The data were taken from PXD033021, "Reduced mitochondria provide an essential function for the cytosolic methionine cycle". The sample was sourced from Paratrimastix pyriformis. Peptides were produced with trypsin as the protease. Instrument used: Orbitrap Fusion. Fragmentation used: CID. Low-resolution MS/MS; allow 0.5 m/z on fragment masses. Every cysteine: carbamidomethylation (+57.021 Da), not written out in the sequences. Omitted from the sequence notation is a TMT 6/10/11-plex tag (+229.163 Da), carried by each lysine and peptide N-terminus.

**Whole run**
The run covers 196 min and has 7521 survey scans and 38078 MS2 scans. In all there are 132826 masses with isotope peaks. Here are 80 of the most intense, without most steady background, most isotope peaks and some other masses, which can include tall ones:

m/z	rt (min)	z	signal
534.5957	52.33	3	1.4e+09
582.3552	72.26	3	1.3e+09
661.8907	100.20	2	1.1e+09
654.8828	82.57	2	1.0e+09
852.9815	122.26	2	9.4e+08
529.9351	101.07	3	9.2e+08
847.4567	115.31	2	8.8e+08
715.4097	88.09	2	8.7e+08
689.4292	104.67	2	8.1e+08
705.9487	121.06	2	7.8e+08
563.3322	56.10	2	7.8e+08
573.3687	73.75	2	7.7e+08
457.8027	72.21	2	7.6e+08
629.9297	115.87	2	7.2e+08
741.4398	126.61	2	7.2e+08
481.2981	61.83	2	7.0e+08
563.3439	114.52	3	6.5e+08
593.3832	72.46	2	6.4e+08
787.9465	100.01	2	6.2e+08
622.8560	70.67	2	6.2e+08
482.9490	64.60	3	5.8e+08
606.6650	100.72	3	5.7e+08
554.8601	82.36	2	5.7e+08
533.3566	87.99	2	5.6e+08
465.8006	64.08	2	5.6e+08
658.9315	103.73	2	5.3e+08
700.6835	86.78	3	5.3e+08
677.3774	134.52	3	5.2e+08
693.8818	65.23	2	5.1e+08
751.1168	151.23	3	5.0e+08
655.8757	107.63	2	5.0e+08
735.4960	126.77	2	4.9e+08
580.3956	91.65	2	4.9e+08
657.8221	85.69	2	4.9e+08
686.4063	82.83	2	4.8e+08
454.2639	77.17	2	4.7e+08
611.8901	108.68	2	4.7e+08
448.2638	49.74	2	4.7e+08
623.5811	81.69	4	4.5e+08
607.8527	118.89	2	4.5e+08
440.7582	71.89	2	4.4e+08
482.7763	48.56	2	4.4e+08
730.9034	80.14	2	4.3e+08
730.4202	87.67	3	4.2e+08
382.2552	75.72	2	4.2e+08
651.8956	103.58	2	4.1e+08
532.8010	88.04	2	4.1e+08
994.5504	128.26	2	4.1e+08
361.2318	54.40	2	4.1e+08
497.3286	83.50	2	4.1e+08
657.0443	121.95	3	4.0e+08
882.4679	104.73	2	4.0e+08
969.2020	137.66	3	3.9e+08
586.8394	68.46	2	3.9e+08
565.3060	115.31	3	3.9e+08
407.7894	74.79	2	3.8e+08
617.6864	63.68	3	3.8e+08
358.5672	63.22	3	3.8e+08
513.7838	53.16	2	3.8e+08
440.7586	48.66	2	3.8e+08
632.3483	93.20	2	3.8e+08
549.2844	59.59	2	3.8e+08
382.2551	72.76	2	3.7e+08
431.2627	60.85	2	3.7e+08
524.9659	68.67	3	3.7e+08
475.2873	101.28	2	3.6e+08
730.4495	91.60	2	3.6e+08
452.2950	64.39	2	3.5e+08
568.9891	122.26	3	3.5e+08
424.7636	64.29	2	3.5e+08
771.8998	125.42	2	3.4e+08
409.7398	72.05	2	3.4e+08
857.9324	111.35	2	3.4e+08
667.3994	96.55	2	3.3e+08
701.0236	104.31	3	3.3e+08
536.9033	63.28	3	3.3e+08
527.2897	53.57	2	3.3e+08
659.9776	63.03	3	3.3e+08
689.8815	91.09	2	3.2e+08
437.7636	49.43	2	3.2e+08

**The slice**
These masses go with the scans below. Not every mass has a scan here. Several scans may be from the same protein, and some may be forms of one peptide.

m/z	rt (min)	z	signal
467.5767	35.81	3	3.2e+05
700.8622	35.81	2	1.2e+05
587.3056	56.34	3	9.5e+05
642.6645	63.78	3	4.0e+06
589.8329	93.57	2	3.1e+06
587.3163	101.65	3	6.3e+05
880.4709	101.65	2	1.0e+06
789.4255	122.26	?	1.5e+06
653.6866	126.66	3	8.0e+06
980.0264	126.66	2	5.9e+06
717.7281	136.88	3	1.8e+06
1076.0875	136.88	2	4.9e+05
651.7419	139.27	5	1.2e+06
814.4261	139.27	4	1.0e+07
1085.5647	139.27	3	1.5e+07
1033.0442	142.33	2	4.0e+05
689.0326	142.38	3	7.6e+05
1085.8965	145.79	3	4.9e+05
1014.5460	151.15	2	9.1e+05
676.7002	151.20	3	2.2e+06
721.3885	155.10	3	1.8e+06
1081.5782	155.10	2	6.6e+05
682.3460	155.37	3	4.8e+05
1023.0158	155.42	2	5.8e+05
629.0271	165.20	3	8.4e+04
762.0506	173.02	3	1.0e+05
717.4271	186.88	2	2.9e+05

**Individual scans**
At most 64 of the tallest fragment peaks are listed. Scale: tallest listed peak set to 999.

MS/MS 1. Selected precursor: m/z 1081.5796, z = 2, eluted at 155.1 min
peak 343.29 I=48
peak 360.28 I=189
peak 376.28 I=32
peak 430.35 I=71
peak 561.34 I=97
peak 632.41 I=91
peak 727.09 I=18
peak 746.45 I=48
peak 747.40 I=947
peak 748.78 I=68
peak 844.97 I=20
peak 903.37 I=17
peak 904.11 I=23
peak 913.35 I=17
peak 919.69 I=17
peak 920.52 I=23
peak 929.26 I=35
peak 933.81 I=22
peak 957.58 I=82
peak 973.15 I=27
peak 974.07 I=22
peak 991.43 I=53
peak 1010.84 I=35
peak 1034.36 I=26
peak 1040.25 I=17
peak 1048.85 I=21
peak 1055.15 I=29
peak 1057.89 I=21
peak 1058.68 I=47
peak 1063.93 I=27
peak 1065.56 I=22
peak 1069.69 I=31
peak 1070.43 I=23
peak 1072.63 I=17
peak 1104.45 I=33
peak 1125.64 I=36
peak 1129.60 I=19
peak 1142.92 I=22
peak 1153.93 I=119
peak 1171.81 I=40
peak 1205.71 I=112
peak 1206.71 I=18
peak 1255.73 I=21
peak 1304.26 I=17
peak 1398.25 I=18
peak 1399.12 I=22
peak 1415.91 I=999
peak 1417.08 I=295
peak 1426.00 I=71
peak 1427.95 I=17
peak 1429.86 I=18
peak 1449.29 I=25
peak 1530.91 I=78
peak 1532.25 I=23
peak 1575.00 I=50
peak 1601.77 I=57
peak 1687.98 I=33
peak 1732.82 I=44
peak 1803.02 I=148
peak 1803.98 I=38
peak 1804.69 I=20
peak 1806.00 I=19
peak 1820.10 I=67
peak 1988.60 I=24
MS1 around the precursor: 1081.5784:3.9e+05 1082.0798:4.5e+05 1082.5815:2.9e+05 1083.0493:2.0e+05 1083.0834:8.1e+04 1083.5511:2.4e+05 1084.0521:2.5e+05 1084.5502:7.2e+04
Ions assigned: y12 1415.91, b5 747.40, y12 isotope 1417.08, y3 360.28, b14 1803.02, y10 1205.71, b3 561.34, b4 632.41, b7 957.58, y13 1530.91, b2 430.35, y16 1820.10, y14 1601.77, y8 991.43, b12 1575.00, b1 343.29, b8 1058.68, y15 1732.82, b9 1171.81, b14 isotope 1803.98, b13 1687.98, y10 isotope 1206.71
ID: LSMADPITIQQFLDGQR
Confidence in the match: confident
Protein: E3 ubiquitin-protein ligase (PAPYR_3188, A0ABQ8UN07)

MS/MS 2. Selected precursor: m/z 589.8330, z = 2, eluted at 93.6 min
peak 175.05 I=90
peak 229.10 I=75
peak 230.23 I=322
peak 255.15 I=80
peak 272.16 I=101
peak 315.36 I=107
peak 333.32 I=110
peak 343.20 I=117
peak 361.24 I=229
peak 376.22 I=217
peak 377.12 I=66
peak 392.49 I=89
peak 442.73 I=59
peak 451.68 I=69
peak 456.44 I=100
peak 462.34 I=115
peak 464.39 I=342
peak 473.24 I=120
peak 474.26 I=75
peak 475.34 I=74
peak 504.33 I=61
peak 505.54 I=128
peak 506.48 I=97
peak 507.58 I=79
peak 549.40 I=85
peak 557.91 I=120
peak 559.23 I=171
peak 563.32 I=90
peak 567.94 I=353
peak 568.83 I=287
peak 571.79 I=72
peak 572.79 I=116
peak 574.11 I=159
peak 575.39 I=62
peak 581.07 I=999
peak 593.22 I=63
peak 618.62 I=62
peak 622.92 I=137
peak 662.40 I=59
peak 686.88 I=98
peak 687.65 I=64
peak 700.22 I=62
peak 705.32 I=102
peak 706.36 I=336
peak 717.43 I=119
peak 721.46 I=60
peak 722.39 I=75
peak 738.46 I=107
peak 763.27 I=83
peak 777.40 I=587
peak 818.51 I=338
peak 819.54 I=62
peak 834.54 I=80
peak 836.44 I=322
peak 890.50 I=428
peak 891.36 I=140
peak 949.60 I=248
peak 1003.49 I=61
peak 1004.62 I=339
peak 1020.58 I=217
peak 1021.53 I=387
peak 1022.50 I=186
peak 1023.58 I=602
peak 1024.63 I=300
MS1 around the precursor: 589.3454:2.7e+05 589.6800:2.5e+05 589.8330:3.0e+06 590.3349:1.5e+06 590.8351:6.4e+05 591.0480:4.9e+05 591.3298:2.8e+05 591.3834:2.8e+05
Ions assigned: prec-H2O 2+ 581.07, b5 777.40, b6 890.50, b7 1004.62, y7 818.51, b4 706.36, b1 361.24, b6 isotope 891.36, y4 473.24, y6 717.43, b2 462.34, a1 333.32, y2-NH3 272.16, y1 175.05, b3 593.22, y7 isotope 819.54, b3-H2O 575.39
ID: MTMLAINR
Confidence in the match: confident
Protein: E3 ubiquitin-protein ligase (PAPYR_3188, A0ABQ8UN07)

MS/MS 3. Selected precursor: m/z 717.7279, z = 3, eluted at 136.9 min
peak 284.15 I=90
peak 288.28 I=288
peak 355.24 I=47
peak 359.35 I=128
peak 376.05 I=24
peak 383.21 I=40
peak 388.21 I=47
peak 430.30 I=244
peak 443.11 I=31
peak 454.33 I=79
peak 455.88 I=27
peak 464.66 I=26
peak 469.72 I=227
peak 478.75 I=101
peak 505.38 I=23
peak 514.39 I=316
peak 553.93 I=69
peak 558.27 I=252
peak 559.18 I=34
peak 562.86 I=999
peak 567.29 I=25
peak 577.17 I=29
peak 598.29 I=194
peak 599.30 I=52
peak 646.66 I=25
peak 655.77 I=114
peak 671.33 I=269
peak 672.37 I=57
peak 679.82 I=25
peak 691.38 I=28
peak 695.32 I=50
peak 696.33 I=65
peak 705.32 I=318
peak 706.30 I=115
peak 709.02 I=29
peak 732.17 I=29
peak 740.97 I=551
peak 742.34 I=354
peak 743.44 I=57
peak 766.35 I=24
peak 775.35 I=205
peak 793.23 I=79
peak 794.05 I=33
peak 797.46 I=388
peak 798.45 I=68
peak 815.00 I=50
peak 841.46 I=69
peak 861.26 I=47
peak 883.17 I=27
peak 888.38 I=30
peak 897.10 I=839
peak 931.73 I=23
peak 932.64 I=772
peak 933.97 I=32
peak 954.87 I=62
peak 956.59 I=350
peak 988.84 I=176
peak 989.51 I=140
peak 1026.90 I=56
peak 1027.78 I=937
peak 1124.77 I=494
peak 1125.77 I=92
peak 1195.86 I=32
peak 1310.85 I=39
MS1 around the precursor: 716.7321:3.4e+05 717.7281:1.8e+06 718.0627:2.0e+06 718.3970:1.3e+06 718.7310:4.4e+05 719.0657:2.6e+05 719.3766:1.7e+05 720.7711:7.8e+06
Ions assigned: y11 2+ 562.86, y10 or b7 1027.78, b15 2+ 897.10, b16 2+ 932.64, b12 2+ 740.97, y11 or b8 1124.77, b13 2+ 797.46, y7 742.34, y9 or b6 956.59, b11 2+ 705.32, y10 2+ 514.39, y2 288.28, y5 558.27, y4 430.30, b5-H2O 775.35, b9 2+ or y12 2+ 598.29, b17 2+ 989.51, y3 359.35, b10 2+ 655.77, y9 2+ or b6 2+ 478.75, y8 841.46, y7 isotope 743.44, b10 1310.85, y5 isotope 559.18
ID: ALYESYAPADVALQAALR
Confidence in the match: confident
Protein: E3 ubiquitin-protein ligase (PAPYR_3188, A0ABQ8UN07)

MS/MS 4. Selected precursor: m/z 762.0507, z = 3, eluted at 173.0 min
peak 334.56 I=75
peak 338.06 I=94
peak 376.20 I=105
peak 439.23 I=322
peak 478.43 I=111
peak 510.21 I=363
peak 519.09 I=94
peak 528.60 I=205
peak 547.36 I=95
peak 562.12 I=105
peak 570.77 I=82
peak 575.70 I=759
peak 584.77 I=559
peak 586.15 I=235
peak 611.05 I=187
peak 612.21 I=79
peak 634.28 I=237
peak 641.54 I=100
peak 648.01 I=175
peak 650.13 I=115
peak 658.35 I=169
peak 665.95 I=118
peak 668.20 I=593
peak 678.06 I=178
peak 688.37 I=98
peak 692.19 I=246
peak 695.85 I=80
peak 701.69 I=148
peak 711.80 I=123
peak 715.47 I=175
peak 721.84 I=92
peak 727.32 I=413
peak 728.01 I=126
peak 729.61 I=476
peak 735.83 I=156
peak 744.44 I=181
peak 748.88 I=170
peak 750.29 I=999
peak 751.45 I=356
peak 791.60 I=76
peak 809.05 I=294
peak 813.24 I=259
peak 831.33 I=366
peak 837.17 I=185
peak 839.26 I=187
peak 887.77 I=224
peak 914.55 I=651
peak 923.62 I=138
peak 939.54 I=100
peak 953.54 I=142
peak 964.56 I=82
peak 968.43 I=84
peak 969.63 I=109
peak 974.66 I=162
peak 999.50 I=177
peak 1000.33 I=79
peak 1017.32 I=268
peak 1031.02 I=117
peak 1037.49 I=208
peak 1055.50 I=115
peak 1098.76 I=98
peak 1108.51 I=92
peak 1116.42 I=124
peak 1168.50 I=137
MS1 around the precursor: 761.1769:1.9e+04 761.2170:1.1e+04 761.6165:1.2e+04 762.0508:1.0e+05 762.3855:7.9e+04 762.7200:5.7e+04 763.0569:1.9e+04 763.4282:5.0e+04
Ions assigned: b15-H2O 2+ 914.55, y6 668.20, b8 2+ 584.77, b11 2+ 727.32, y7 831.33, y4 510.21, y3 439.23, b12 2+ 809.05, y9 1017.32, y7-H2O 813.24, b4 692.19, b9 2+ 634.28, b14 2+ 887.77, b7-H2O 1037.49, y5 611.05, b5 839.26, b15 2+ 923.62, b8 1168.50, y10 1116.42, b7 or b17 2+ 1055.50, y2 338.06, b6 968.43, y5 isotope 612.21, y6 2+ 334.56
ID: FTDVFQ[Deamidated]SIVDAYGTATYR
Confidence in the match: confident
Protein: V-type proton ATPase subunit a (PAPYR_10425, A0ABQ8U8U1)

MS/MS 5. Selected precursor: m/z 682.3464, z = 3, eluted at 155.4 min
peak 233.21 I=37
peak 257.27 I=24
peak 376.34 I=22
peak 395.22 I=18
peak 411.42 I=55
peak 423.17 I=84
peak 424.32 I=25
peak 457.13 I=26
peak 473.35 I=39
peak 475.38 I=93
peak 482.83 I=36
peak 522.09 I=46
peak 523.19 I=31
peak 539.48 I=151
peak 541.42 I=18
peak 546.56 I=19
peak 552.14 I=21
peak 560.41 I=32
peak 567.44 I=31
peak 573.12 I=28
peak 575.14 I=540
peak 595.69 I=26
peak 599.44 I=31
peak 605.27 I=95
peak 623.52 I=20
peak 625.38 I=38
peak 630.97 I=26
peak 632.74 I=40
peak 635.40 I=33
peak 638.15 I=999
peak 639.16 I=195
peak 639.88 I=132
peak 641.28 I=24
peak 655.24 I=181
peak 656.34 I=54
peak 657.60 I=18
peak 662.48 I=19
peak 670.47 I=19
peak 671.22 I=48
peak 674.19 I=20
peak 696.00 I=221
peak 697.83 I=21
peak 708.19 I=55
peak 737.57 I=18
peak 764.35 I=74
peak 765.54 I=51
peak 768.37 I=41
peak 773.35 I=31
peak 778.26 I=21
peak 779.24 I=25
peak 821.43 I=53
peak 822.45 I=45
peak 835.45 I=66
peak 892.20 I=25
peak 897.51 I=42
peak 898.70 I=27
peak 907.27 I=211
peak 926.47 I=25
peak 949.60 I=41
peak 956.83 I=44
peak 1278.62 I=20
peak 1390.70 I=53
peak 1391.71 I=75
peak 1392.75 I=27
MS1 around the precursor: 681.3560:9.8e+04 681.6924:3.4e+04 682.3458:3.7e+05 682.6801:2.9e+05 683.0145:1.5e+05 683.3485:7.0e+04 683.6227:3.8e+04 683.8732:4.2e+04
Ions assigned: b15 3+ or y6-NH3 638.15, b8 2+ 575.14, b10 2+ 696.00, b14 2+ 907.27, y6 655.24, b7 2+ 539.48, b6 2+ 475.38, b4 708.19, y6 isotope 656.34, b5 821.43, b10 1390.70, y8 897.51, y7 768.37, b6 949.60, y2 233.21, y8 isotope 898.70
ID: GNCFLQQAEIPDPLVD
Confidence in the match: fairly confident
Protein: V-type proton ATPase subunit a (PAPYR_10425, A0ABQ8U8U1)

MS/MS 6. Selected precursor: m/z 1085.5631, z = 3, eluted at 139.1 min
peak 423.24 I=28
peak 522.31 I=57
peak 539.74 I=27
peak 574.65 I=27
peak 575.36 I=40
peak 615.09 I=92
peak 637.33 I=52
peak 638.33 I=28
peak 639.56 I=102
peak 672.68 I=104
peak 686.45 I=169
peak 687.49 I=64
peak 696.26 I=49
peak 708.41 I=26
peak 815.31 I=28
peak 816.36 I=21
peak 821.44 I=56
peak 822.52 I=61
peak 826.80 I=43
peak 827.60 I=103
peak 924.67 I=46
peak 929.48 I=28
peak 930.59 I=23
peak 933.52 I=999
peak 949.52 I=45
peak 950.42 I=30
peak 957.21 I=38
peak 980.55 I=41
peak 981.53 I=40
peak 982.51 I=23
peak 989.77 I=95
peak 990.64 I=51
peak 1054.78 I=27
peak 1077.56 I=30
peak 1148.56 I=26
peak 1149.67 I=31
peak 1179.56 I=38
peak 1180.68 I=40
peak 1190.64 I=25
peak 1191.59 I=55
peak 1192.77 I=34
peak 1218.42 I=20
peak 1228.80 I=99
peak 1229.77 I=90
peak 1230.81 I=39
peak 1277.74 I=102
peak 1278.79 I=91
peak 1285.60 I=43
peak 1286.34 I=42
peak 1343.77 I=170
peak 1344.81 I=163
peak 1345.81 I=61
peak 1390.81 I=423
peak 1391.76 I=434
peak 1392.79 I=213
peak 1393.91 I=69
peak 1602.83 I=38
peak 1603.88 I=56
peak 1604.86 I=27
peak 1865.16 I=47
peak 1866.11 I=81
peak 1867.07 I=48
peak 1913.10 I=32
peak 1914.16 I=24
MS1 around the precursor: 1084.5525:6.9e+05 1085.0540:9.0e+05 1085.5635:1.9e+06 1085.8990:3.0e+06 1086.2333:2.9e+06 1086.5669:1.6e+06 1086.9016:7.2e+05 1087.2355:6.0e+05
Relative to scan 5, this peptide measures about 1209.65 Da heavier. Recurring here: scan 5's b4, b5, b6 and b10. Moved by the same mass: that scan's y6 to 1865.16 (y15 here).
Ions assigned: b10 isotope 1391.76, b10 1390.81, y10 1343.77, y4 686.45, y10 isotope 1344.81, y10 2+ 672.68, b9 2+ 639.56, b9 1277.74, y9 1228.80, y16 2+ 989.77, y9 2+ 615.09, b9 isotope 1278.79, y9 isotope 1229.77, y4 isotope 687.49, b5 821.44, y15 1865.16, b6 949.52, b12 1602.83, b6 isotope 950.42, b7 1077.56, y6 929.48, b8 1148.56, b4 708.41
ID: GNCFLQQAEIPDPLVDPTTNEPVNK
Confidence in the match: confident
Protein: V-type proton ATPase subunit a (PAPYR_10425, A0ABQ8U8U1)

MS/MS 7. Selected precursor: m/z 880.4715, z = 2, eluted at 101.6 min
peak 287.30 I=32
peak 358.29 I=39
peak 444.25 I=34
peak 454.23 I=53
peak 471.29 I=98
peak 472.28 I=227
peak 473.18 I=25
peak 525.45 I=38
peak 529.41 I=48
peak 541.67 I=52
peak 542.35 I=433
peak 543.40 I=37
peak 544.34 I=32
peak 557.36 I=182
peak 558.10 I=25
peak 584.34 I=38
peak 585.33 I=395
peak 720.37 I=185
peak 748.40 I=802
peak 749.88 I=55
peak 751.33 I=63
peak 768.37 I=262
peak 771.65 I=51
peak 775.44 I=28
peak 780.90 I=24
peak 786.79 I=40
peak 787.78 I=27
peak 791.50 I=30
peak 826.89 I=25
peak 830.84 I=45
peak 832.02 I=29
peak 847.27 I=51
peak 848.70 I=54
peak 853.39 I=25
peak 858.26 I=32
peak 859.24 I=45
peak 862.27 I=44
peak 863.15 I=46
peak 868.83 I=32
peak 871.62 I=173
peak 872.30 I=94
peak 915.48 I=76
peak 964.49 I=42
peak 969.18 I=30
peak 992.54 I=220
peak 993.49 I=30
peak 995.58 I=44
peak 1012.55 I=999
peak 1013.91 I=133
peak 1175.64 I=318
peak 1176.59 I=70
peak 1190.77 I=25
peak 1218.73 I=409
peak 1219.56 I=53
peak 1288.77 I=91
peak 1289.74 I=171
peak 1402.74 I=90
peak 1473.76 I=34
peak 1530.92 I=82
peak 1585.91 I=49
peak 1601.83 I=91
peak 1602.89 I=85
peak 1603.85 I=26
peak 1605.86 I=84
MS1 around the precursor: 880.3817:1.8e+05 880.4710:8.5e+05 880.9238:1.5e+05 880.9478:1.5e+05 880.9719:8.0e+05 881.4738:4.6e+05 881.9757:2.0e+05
Ions assigned: y9 1012.55, b5 748.40, y5 542.35, b9 1218.73, b4 585.33, y10 1175.64, y7 768.37, b3 472.28, b7 992.54, a5 720.37, a4 557.36, prec-H2O 2+ 871.62, b10 1289.74, y4 471.29, prec-NH3 2+ 872.30, y11 1288.77, y12 1402.74, y8 915.48, y10 isotope 1176.59, y7-NH3 751.33, b9 isotope 1219.56, b13 1585.91, y9-NH3 995.58, b2 358.29, y5 isotope 543.40, a3 444.25, y13 1473.76, b1 287.30, b7 isotope 993.49, b3 isotope 473.18
ID: GANLYPFPEAPAQR
Confidence in the match: confident
Protein: V-type proton ATPase subunit a (PAPYR_10425, A0ABQ8U8U1)

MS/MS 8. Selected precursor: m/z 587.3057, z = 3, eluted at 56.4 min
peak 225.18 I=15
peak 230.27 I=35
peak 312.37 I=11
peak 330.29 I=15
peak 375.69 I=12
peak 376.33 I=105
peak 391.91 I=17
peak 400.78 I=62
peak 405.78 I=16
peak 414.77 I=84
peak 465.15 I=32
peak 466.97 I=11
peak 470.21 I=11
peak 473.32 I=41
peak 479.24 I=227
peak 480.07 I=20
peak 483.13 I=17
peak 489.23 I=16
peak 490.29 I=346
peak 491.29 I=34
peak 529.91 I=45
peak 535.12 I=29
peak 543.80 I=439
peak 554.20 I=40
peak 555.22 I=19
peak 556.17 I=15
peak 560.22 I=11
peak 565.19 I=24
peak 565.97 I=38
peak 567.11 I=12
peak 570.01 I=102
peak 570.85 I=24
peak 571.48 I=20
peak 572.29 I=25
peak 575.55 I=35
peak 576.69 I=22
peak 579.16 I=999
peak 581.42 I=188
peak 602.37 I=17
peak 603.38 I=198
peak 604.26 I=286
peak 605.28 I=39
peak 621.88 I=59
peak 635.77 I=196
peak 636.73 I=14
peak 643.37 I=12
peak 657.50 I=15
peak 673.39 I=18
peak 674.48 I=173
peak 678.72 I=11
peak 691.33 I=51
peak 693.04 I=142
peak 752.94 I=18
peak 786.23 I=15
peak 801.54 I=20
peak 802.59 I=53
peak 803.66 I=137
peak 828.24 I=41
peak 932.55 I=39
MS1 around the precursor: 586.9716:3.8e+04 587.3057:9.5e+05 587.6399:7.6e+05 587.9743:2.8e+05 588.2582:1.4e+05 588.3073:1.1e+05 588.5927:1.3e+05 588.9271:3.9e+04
Ions assigned: b8 2+ or y8 2+ 579.16, b7 2+ 543.80, y2 490.29, b3 604.26, b6 2+ 479.24, y3 603.38, b9 2+ 635.77, prec-H2O 3+ 581.42, y4 674.48, b10 2+ or y10-H2O 2+ 693.04, y5 803.66, y1 376.33, b5 2+ 414.77, b4 691.33, y2-NH3 473.32, b5 828.24, y6 932.55, b3 isotope 605.28, y2 isotope 491.29
ID: QMN[Deamidated]SHEEALNK
Confidence in the match: fairly confident
Runners-up: Q[Deamidated]MNSHEEALNK - doubtful
Protein: V-type proton ATPase subunit a (PAPYR_10425, A0ABQ8U8U1)

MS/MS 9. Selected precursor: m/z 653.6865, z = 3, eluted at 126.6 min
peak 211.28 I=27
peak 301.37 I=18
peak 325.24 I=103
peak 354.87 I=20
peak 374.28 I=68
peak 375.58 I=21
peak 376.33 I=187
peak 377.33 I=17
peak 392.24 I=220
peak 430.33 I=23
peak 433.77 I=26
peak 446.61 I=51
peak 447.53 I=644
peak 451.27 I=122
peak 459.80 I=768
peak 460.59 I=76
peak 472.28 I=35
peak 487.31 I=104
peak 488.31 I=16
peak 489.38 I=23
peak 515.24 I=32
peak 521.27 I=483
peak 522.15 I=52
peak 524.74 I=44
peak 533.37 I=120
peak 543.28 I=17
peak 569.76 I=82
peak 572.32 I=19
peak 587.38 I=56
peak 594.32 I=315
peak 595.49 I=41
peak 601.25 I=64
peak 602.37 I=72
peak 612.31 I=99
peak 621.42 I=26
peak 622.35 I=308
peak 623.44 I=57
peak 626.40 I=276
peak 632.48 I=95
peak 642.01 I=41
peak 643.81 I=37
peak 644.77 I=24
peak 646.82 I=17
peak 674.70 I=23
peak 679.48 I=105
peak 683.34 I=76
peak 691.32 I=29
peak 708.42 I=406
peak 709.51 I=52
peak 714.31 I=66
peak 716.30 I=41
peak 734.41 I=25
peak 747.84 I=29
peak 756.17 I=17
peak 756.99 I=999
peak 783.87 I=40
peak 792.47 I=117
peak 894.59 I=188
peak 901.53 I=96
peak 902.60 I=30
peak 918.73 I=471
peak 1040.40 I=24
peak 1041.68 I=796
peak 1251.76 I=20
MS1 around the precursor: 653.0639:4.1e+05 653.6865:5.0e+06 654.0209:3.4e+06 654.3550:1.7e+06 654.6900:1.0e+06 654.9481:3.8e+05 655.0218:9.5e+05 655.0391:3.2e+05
Ions assigned: b11 2+ 756.99, b7 1041.68, y6 2+ 459.80, y2 447.53, b7 2+ 521.27, y6 918.73, y4 708.42, y3 594.32, b9 2+ 626.40, b6 894.59, y1 376.33, y7 2+ 533.37, b12 2+ 792.47, b3 487.31, y6-NH3 901.53, b4-H2O 632.48, b8 2+ 569.76, b10 2+ 683.34, y4 isotope 709.51, y3 isotope 595.49, y6-NH3 isotope 902.60, y4 2+ 354.87, b9 1251.76, b1 301.37, y1 isotope 377.33, b3 isotope 488.31
ID: AEGYPFM[Oxidation]PLNFAK
Confidence in the match: confident
Protein: V-type proton ATPase subunit a (PAPYR_10425, A0ABQ8U8U1)

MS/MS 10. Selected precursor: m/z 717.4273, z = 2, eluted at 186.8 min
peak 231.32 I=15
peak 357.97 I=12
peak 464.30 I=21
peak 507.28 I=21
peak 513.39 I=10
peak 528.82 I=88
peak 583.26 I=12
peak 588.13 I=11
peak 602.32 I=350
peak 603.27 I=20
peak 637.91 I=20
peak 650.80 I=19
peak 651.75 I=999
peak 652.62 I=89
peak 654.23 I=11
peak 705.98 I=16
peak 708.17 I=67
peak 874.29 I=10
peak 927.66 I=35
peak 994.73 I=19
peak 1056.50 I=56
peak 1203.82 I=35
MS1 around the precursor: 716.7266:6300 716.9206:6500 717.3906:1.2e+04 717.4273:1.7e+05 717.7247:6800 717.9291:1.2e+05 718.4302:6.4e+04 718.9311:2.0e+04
Ions assigned: b7 1056.50, b6 927.66, b8 1203.82, y4 507.28
ID: QLIETIEFVL
Confidence in the match: fairly confident
Protein: V-type proton ATPase subunit a (PAPYR_10425, A0ABQ8U8U1)

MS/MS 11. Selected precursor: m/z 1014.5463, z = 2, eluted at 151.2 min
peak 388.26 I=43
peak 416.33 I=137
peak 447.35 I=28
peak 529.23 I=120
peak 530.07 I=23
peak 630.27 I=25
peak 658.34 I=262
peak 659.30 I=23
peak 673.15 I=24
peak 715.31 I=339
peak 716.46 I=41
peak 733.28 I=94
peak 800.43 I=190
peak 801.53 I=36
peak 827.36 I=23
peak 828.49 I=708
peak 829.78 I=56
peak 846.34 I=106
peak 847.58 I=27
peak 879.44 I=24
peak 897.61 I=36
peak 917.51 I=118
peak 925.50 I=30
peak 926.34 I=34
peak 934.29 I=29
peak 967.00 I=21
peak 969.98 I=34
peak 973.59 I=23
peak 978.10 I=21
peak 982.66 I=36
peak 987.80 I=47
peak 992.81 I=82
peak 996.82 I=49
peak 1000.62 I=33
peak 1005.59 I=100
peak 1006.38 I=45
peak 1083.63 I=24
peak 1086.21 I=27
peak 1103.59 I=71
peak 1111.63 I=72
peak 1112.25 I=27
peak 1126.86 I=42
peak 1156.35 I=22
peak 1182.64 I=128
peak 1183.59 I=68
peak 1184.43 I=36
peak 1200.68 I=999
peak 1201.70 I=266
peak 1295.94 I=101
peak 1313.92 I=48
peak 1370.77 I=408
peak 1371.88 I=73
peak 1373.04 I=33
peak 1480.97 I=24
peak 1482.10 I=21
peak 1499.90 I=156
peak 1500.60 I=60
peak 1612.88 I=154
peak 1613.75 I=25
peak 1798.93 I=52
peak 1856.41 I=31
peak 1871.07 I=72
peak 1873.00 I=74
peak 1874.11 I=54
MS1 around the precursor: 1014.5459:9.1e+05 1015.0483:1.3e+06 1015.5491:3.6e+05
Ions assigned: y11 1200.68, b5 828.49, y13 1370.77, b4 715.31, y11 isotope 1201.70, b3 or y6-H2O 658.34, a5 800.43, y14 1499.90, y15 1612.88, b1 416.33, b8 1182.64, b2 529.23, y9 917.51, y8 846.34, b9 1295.94, prec-H2O 2+ 1005.59, y7 733.28, y13 isotope 1371.88, b7 1111.63, y10 1103.59, a1 388.26, b4 isotope 716.46, a6 897.61, b6 925.50, y4 447.35, y15 isotope 1613.75, b11 1480.97, a7 1083.63, b2 isotope 530.07, b11 isotope 1482.10
ID: WLEGLPWALGQTGQSR
Confidence in the match: confident
Protein: E3 ubiquitin-protein ligase (PAPYR_3188, A0ABQ8UN07)

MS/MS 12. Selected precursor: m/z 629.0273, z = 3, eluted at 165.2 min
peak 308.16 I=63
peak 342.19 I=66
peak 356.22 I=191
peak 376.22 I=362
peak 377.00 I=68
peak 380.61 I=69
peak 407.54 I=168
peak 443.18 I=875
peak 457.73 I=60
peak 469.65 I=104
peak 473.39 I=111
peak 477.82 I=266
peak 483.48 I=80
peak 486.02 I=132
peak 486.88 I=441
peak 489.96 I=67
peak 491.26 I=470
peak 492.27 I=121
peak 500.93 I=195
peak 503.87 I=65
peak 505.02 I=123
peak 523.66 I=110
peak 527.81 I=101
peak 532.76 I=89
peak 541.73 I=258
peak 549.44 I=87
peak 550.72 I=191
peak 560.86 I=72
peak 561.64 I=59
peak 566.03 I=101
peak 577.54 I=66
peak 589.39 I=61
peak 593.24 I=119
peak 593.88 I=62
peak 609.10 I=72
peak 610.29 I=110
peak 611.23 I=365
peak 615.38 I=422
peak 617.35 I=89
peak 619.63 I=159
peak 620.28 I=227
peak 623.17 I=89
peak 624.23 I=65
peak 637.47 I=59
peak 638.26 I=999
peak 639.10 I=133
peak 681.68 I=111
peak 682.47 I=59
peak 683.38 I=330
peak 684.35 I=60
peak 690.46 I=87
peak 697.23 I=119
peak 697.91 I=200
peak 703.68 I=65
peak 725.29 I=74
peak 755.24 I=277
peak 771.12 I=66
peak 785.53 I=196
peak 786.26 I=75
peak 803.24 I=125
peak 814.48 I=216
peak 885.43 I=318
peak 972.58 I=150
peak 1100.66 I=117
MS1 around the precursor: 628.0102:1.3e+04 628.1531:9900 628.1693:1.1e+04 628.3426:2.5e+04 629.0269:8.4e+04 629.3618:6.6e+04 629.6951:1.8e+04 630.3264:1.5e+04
Ions assigned: y3 638.26, b6 2+ 443.18, y2 491.26, b7 2+ 486.88, b9-H2O 2+ 615.38, y1 376.22, b4 683.38, b6 885.43, b11 2+ 755.24, b7-H2O 2+ 477.82, b8-H2O 2+ 541.73, y3-H2O 620.28, b5 814.48, b10 2+ 697.91, y4 785.53, y6 2+ 500.93, b8 2+ 550.72, b7 972.58, y3 isotope 639.10, y2 isotope 492.27, b8 1100.66, prec-H2O 3+ 623.17, b4 isotope 684.35
ID: LVLQMASQFFDK
Confidence in the match: confident
Protein: V-type proton ATPase subunit a (PAPYR_10425, A0ABQ8U8U1)

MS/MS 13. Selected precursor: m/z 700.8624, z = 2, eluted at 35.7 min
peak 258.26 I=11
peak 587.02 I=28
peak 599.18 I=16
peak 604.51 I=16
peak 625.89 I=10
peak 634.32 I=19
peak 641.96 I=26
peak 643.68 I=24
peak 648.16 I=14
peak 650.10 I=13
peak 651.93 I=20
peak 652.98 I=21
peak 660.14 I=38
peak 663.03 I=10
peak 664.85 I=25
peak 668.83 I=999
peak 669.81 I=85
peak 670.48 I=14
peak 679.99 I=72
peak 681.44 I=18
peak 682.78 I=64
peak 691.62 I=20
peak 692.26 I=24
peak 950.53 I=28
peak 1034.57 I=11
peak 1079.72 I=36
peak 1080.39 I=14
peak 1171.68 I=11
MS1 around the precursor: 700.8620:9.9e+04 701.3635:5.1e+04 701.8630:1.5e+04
Ions assigned: b7 1079.72, b6 950.53
ID: HQNELVEM[Oxidation]R
Confidence in the match: fairly confident
Protein: V-type proton ATPase subunit a (PAPYR_10425, A0ABQ8U8U1)

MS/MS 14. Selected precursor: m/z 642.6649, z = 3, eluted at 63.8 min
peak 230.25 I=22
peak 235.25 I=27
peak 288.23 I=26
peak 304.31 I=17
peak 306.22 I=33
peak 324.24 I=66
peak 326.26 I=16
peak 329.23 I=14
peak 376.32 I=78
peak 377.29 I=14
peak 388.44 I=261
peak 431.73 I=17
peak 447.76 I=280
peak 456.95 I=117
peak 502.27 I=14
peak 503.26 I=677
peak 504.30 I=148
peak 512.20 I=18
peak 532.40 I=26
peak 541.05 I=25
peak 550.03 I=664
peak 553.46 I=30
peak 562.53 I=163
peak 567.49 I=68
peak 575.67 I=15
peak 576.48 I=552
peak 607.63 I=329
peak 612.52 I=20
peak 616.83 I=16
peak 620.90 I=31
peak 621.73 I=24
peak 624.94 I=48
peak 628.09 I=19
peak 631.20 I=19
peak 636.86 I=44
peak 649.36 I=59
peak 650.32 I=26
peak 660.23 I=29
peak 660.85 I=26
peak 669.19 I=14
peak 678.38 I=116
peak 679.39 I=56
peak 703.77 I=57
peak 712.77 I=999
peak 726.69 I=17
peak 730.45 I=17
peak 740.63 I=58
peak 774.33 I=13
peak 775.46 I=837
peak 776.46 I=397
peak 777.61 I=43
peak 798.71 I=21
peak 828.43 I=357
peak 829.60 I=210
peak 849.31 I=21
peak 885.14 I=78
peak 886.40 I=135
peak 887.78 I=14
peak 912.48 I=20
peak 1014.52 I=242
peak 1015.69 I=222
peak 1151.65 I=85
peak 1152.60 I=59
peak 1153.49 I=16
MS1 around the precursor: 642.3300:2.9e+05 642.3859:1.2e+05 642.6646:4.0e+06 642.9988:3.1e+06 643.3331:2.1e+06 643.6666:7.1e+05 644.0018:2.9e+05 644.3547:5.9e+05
Ions assigned: y11 2+ 712.77, y5 775.46, b3 503.26, y8 2+ 550.03, b9 2+ 576.48, y5 isotope 776.46, b6 828.43, y9 2+ 607.63, y5 2+ 388.44, b8 1014.52, b6 isotope 829.60, b3 isotope 504.30, y6 2+ 456.95, y4 678.38, b9 1151.65, y1 376.32, b9-H2O 2+ 567.49, b9 isotope 1152.60, b12 2+ 740.63, y4 isotope 679.39, b10 2+ 624.94, y13 2+ 798.71, y6 912.48, y1 isotope 377.29
ID: TGDPLDGEHPACAK
Confidence in the match: confident
Protein: E3 ubiquitin-protein ligase (PAPYR_3188, A0ABQ8UN07)

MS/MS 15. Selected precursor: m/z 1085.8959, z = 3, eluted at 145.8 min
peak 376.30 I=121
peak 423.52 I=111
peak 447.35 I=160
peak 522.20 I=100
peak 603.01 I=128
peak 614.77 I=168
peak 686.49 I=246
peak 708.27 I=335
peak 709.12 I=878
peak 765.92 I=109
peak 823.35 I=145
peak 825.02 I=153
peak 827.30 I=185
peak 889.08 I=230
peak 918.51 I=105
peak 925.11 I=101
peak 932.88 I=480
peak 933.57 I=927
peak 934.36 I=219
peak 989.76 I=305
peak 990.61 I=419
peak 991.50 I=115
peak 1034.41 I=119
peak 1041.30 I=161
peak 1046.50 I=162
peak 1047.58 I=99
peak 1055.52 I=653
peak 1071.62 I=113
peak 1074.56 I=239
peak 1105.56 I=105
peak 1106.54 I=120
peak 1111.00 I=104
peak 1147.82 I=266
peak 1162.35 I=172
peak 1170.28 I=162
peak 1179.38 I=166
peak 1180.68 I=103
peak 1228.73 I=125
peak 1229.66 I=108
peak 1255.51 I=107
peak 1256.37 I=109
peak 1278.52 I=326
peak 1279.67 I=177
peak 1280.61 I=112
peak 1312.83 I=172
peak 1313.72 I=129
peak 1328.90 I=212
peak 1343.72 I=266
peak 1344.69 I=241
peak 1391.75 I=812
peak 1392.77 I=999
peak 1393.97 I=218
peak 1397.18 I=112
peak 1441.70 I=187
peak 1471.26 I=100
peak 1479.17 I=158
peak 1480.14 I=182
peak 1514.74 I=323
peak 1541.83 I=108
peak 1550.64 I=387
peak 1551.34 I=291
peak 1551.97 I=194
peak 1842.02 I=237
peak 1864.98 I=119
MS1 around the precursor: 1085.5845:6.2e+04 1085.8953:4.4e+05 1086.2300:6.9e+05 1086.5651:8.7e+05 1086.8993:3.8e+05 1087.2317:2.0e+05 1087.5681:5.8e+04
Ions assigned: b10 1391.75, y15 2+ 932.88, b4 708.27, b9 1278.52, y16 2+ 989.76, y10 1343.72, y4 686.49, y10 isotope 1344.69, y13 2+ 827.30, b9 isotope 1279.67, y9 2+ 614.77, y9 1228.73, y1 376.30, y15 1864.98, y9 isotope 1229.66
ID: GNCFLQQ[Deamidated]AEIPDPLVDPTTNEPVNK
Confidence in the match: doubtful
Runners-up: GNCFLQ[Deamidated]QAEIPDPLVDPTTNEPVNK - doubtful; GN[Deamidated]CFLQQAEIPDPLVDPTTNEPVNK - doubtful
Protein: V-type proton ATPase subunit a (PAPYR_10425, A0ABQ8U8U1), if the peptide is right

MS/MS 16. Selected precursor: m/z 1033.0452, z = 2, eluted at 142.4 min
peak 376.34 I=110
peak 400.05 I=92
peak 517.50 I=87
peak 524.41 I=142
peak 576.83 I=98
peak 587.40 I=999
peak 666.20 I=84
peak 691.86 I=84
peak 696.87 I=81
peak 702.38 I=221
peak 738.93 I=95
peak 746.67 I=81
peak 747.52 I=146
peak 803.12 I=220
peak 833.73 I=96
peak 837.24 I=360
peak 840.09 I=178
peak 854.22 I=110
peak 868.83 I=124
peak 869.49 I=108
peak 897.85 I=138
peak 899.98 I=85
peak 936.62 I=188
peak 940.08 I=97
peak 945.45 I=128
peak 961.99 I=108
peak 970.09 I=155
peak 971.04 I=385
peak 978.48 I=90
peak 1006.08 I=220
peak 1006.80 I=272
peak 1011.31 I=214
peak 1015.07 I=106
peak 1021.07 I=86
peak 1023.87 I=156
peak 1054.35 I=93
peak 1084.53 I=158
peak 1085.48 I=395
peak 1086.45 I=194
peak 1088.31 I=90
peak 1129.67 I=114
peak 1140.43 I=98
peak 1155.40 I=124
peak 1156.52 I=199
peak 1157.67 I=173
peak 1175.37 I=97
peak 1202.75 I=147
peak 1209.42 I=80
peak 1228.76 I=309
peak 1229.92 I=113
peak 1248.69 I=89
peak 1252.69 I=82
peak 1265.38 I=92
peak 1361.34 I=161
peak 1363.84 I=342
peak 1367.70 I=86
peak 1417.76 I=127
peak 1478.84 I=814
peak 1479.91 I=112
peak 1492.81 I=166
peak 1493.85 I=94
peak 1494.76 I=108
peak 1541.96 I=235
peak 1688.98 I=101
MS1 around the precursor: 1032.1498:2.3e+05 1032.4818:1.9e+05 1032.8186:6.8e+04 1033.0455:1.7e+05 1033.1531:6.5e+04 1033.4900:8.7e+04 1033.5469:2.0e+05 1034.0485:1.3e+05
Ions assigned: y5 587.40, b11 1478.84, b10 1363.84, y11 1228.76, y14 1541.96, y6 702.38, b6 936.62, b2 524.41, y8 945.45, y10 1129.67, y11 isotope 1229.92, b11 isotope 1479.91, y15 1688.98, b9 1248.69
ID: FFPTDVLAQDDPTTLR
Confidence in the match: confident
Protein: E3 ubiquitin-protein ligase (PAPYR_3188, A0ABQ8UN07)

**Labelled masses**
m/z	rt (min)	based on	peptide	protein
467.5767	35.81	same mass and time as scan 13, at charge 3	HQNELVEM[Oxidation]R	V-type proton ATPase subunit a (A0ABQ8U8U1)
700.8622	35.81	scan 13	HQNELVEM[Oxidation]R	V-type proton ATPase subunit a (A0ABQ8U8U1)
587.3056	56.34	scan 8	QMN[Deamidated]SHEEALNK (site uncertain)	V-type proton ATPase subunit a (A0ABQ8U8U1)
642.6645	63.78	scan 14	TGDPLDGEHPACAK	E3 ubiquitin-protein ligase (A0ABQ8UN07)
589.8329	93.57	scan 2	MTMLAINR	E3 ubiquitin-protein ligase (A0ABQ8UN07)
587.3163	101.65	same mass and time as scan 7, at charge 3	GANLYPFPEAPAQR	V-type proton ATPase subunit a (A0ABQ8U8U1)
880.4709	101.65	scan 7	GANLYPFPEAPAQR	V-type proton ATPase subunit a (A0ABQ8U8U1)
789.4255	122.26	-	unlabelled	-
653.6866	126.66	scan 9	AEGYPFM[Oxidation]PLNFAK	V-type proton ATPase subunit a (A0ABQ8U8U1)
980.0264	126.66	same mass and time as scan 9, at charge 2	AEGYPFM[Oxidation]PLNFAK	V-type proton ATPase subunit a (A0ABQ8U8U1)
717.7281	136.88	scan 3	ALYESYAPADVALQAALR	E3 ubiquitin-protein ligase (A0ABQ8UN07)
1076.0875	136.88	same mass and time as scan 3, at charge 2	ALYESYAPADVALQAALR	E3 ubiquitin-protein ligase (A0ABQ8UN07)
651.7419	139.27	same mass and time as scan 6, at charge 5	GNCFLQQAEIPDPLVDPTTNEPVNK	V-type proton ATPase subunit a (A0ABQ8U8U1)
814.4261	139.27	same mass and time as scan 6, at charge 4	GNCFLQQAEIPDPLVDPTTNEPVNK	V-type proton ATPase subunit a (A0ABQ8U8U1)
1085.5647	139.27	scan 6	GNCFLQQAEIPDPLVDPTTNEPVNK	V-type proton ATPase subunit a (A0ABQ8U8U1)
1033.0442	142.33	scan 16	FFPTDVLAQDDPTTLR	E3 ubiquitin-protein ligase (A0ABQ8UN07)
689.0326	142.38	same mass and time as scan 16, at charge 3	FFPTDVLAQDDPTTLR	E3 ubiquitin-protein ligase (A0ABQ8UN07)
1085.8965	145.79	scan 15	GNCFLQQ[Deamidated]AEIPDPLVDPTTNEPVNK (only a guess)	V-type proton ATPase subunit a (A0ABQ8U8U1), if the peptide is right
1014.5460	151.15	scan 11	WLEGLPWALGQTGQSR	E3 ubiquitin-protein ligase (A0ABQ8UN07)
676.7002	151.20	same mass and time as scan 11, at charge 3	WLEGLPWALGQTGQSR	E3 ubiquitin-protein ligase (A0ABQ8UN07)
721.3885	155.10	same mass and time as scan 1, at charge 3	LSMADPITIQQFLDGQR	E3 ubiquitin-protein ligase (A0ABQ8UN07)
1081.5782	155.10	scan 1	LSMADPITIQQFLDGQR	E3 ubiquitin-protein ligase (A0ABQ8UN07)
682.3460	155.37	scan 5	GNCFLQQAEIPDPLVD	V-type proton ATPase subunit a (A0ABQ8U8U1)
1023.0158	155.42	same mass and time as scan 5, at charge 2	GNCFLQQAEIPDPLVD	V-type proton ATPase subunit a (A0ABQ8U8U1)
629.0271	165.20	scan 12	LVLQMASQFFDK	V-type proton ATPase subunit a (A0ABQ8U8U1)
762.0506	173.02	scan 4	FTDVFQ[Deamidated]SIVDAYGTATYR	V-type proton ATPase subunit a (A0ABQ8U8U1)
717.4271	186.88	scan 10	QLIETIEFVL	V-type proton ATPase subunit a (A0ABQ8U8U1)

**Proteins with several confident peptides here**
- Scans 1, 2, 3, 11, 14 and 16: 6 peptides of E3 ubiquitin-protein ligase (PAPYR_3188, A0ABQ8UN07). These scans cover residues 3312-3319, 3517-3532, 3632-3647, 3654-3671, 3836-3849 and 4142-4158 of its 4819 residues.
- Scans 4, 5, 6, 7, 8, 9, 10, 12 and 13: 9 peptides of V-type proton ATPase subunit a (PAPYR_10425, A0ABQ8U8U1). These scans cover residues 113-144, 209-233, 257-270, 386-403, 687-696 and 785-797 of its 804 residues. Scan 15 may belong here too.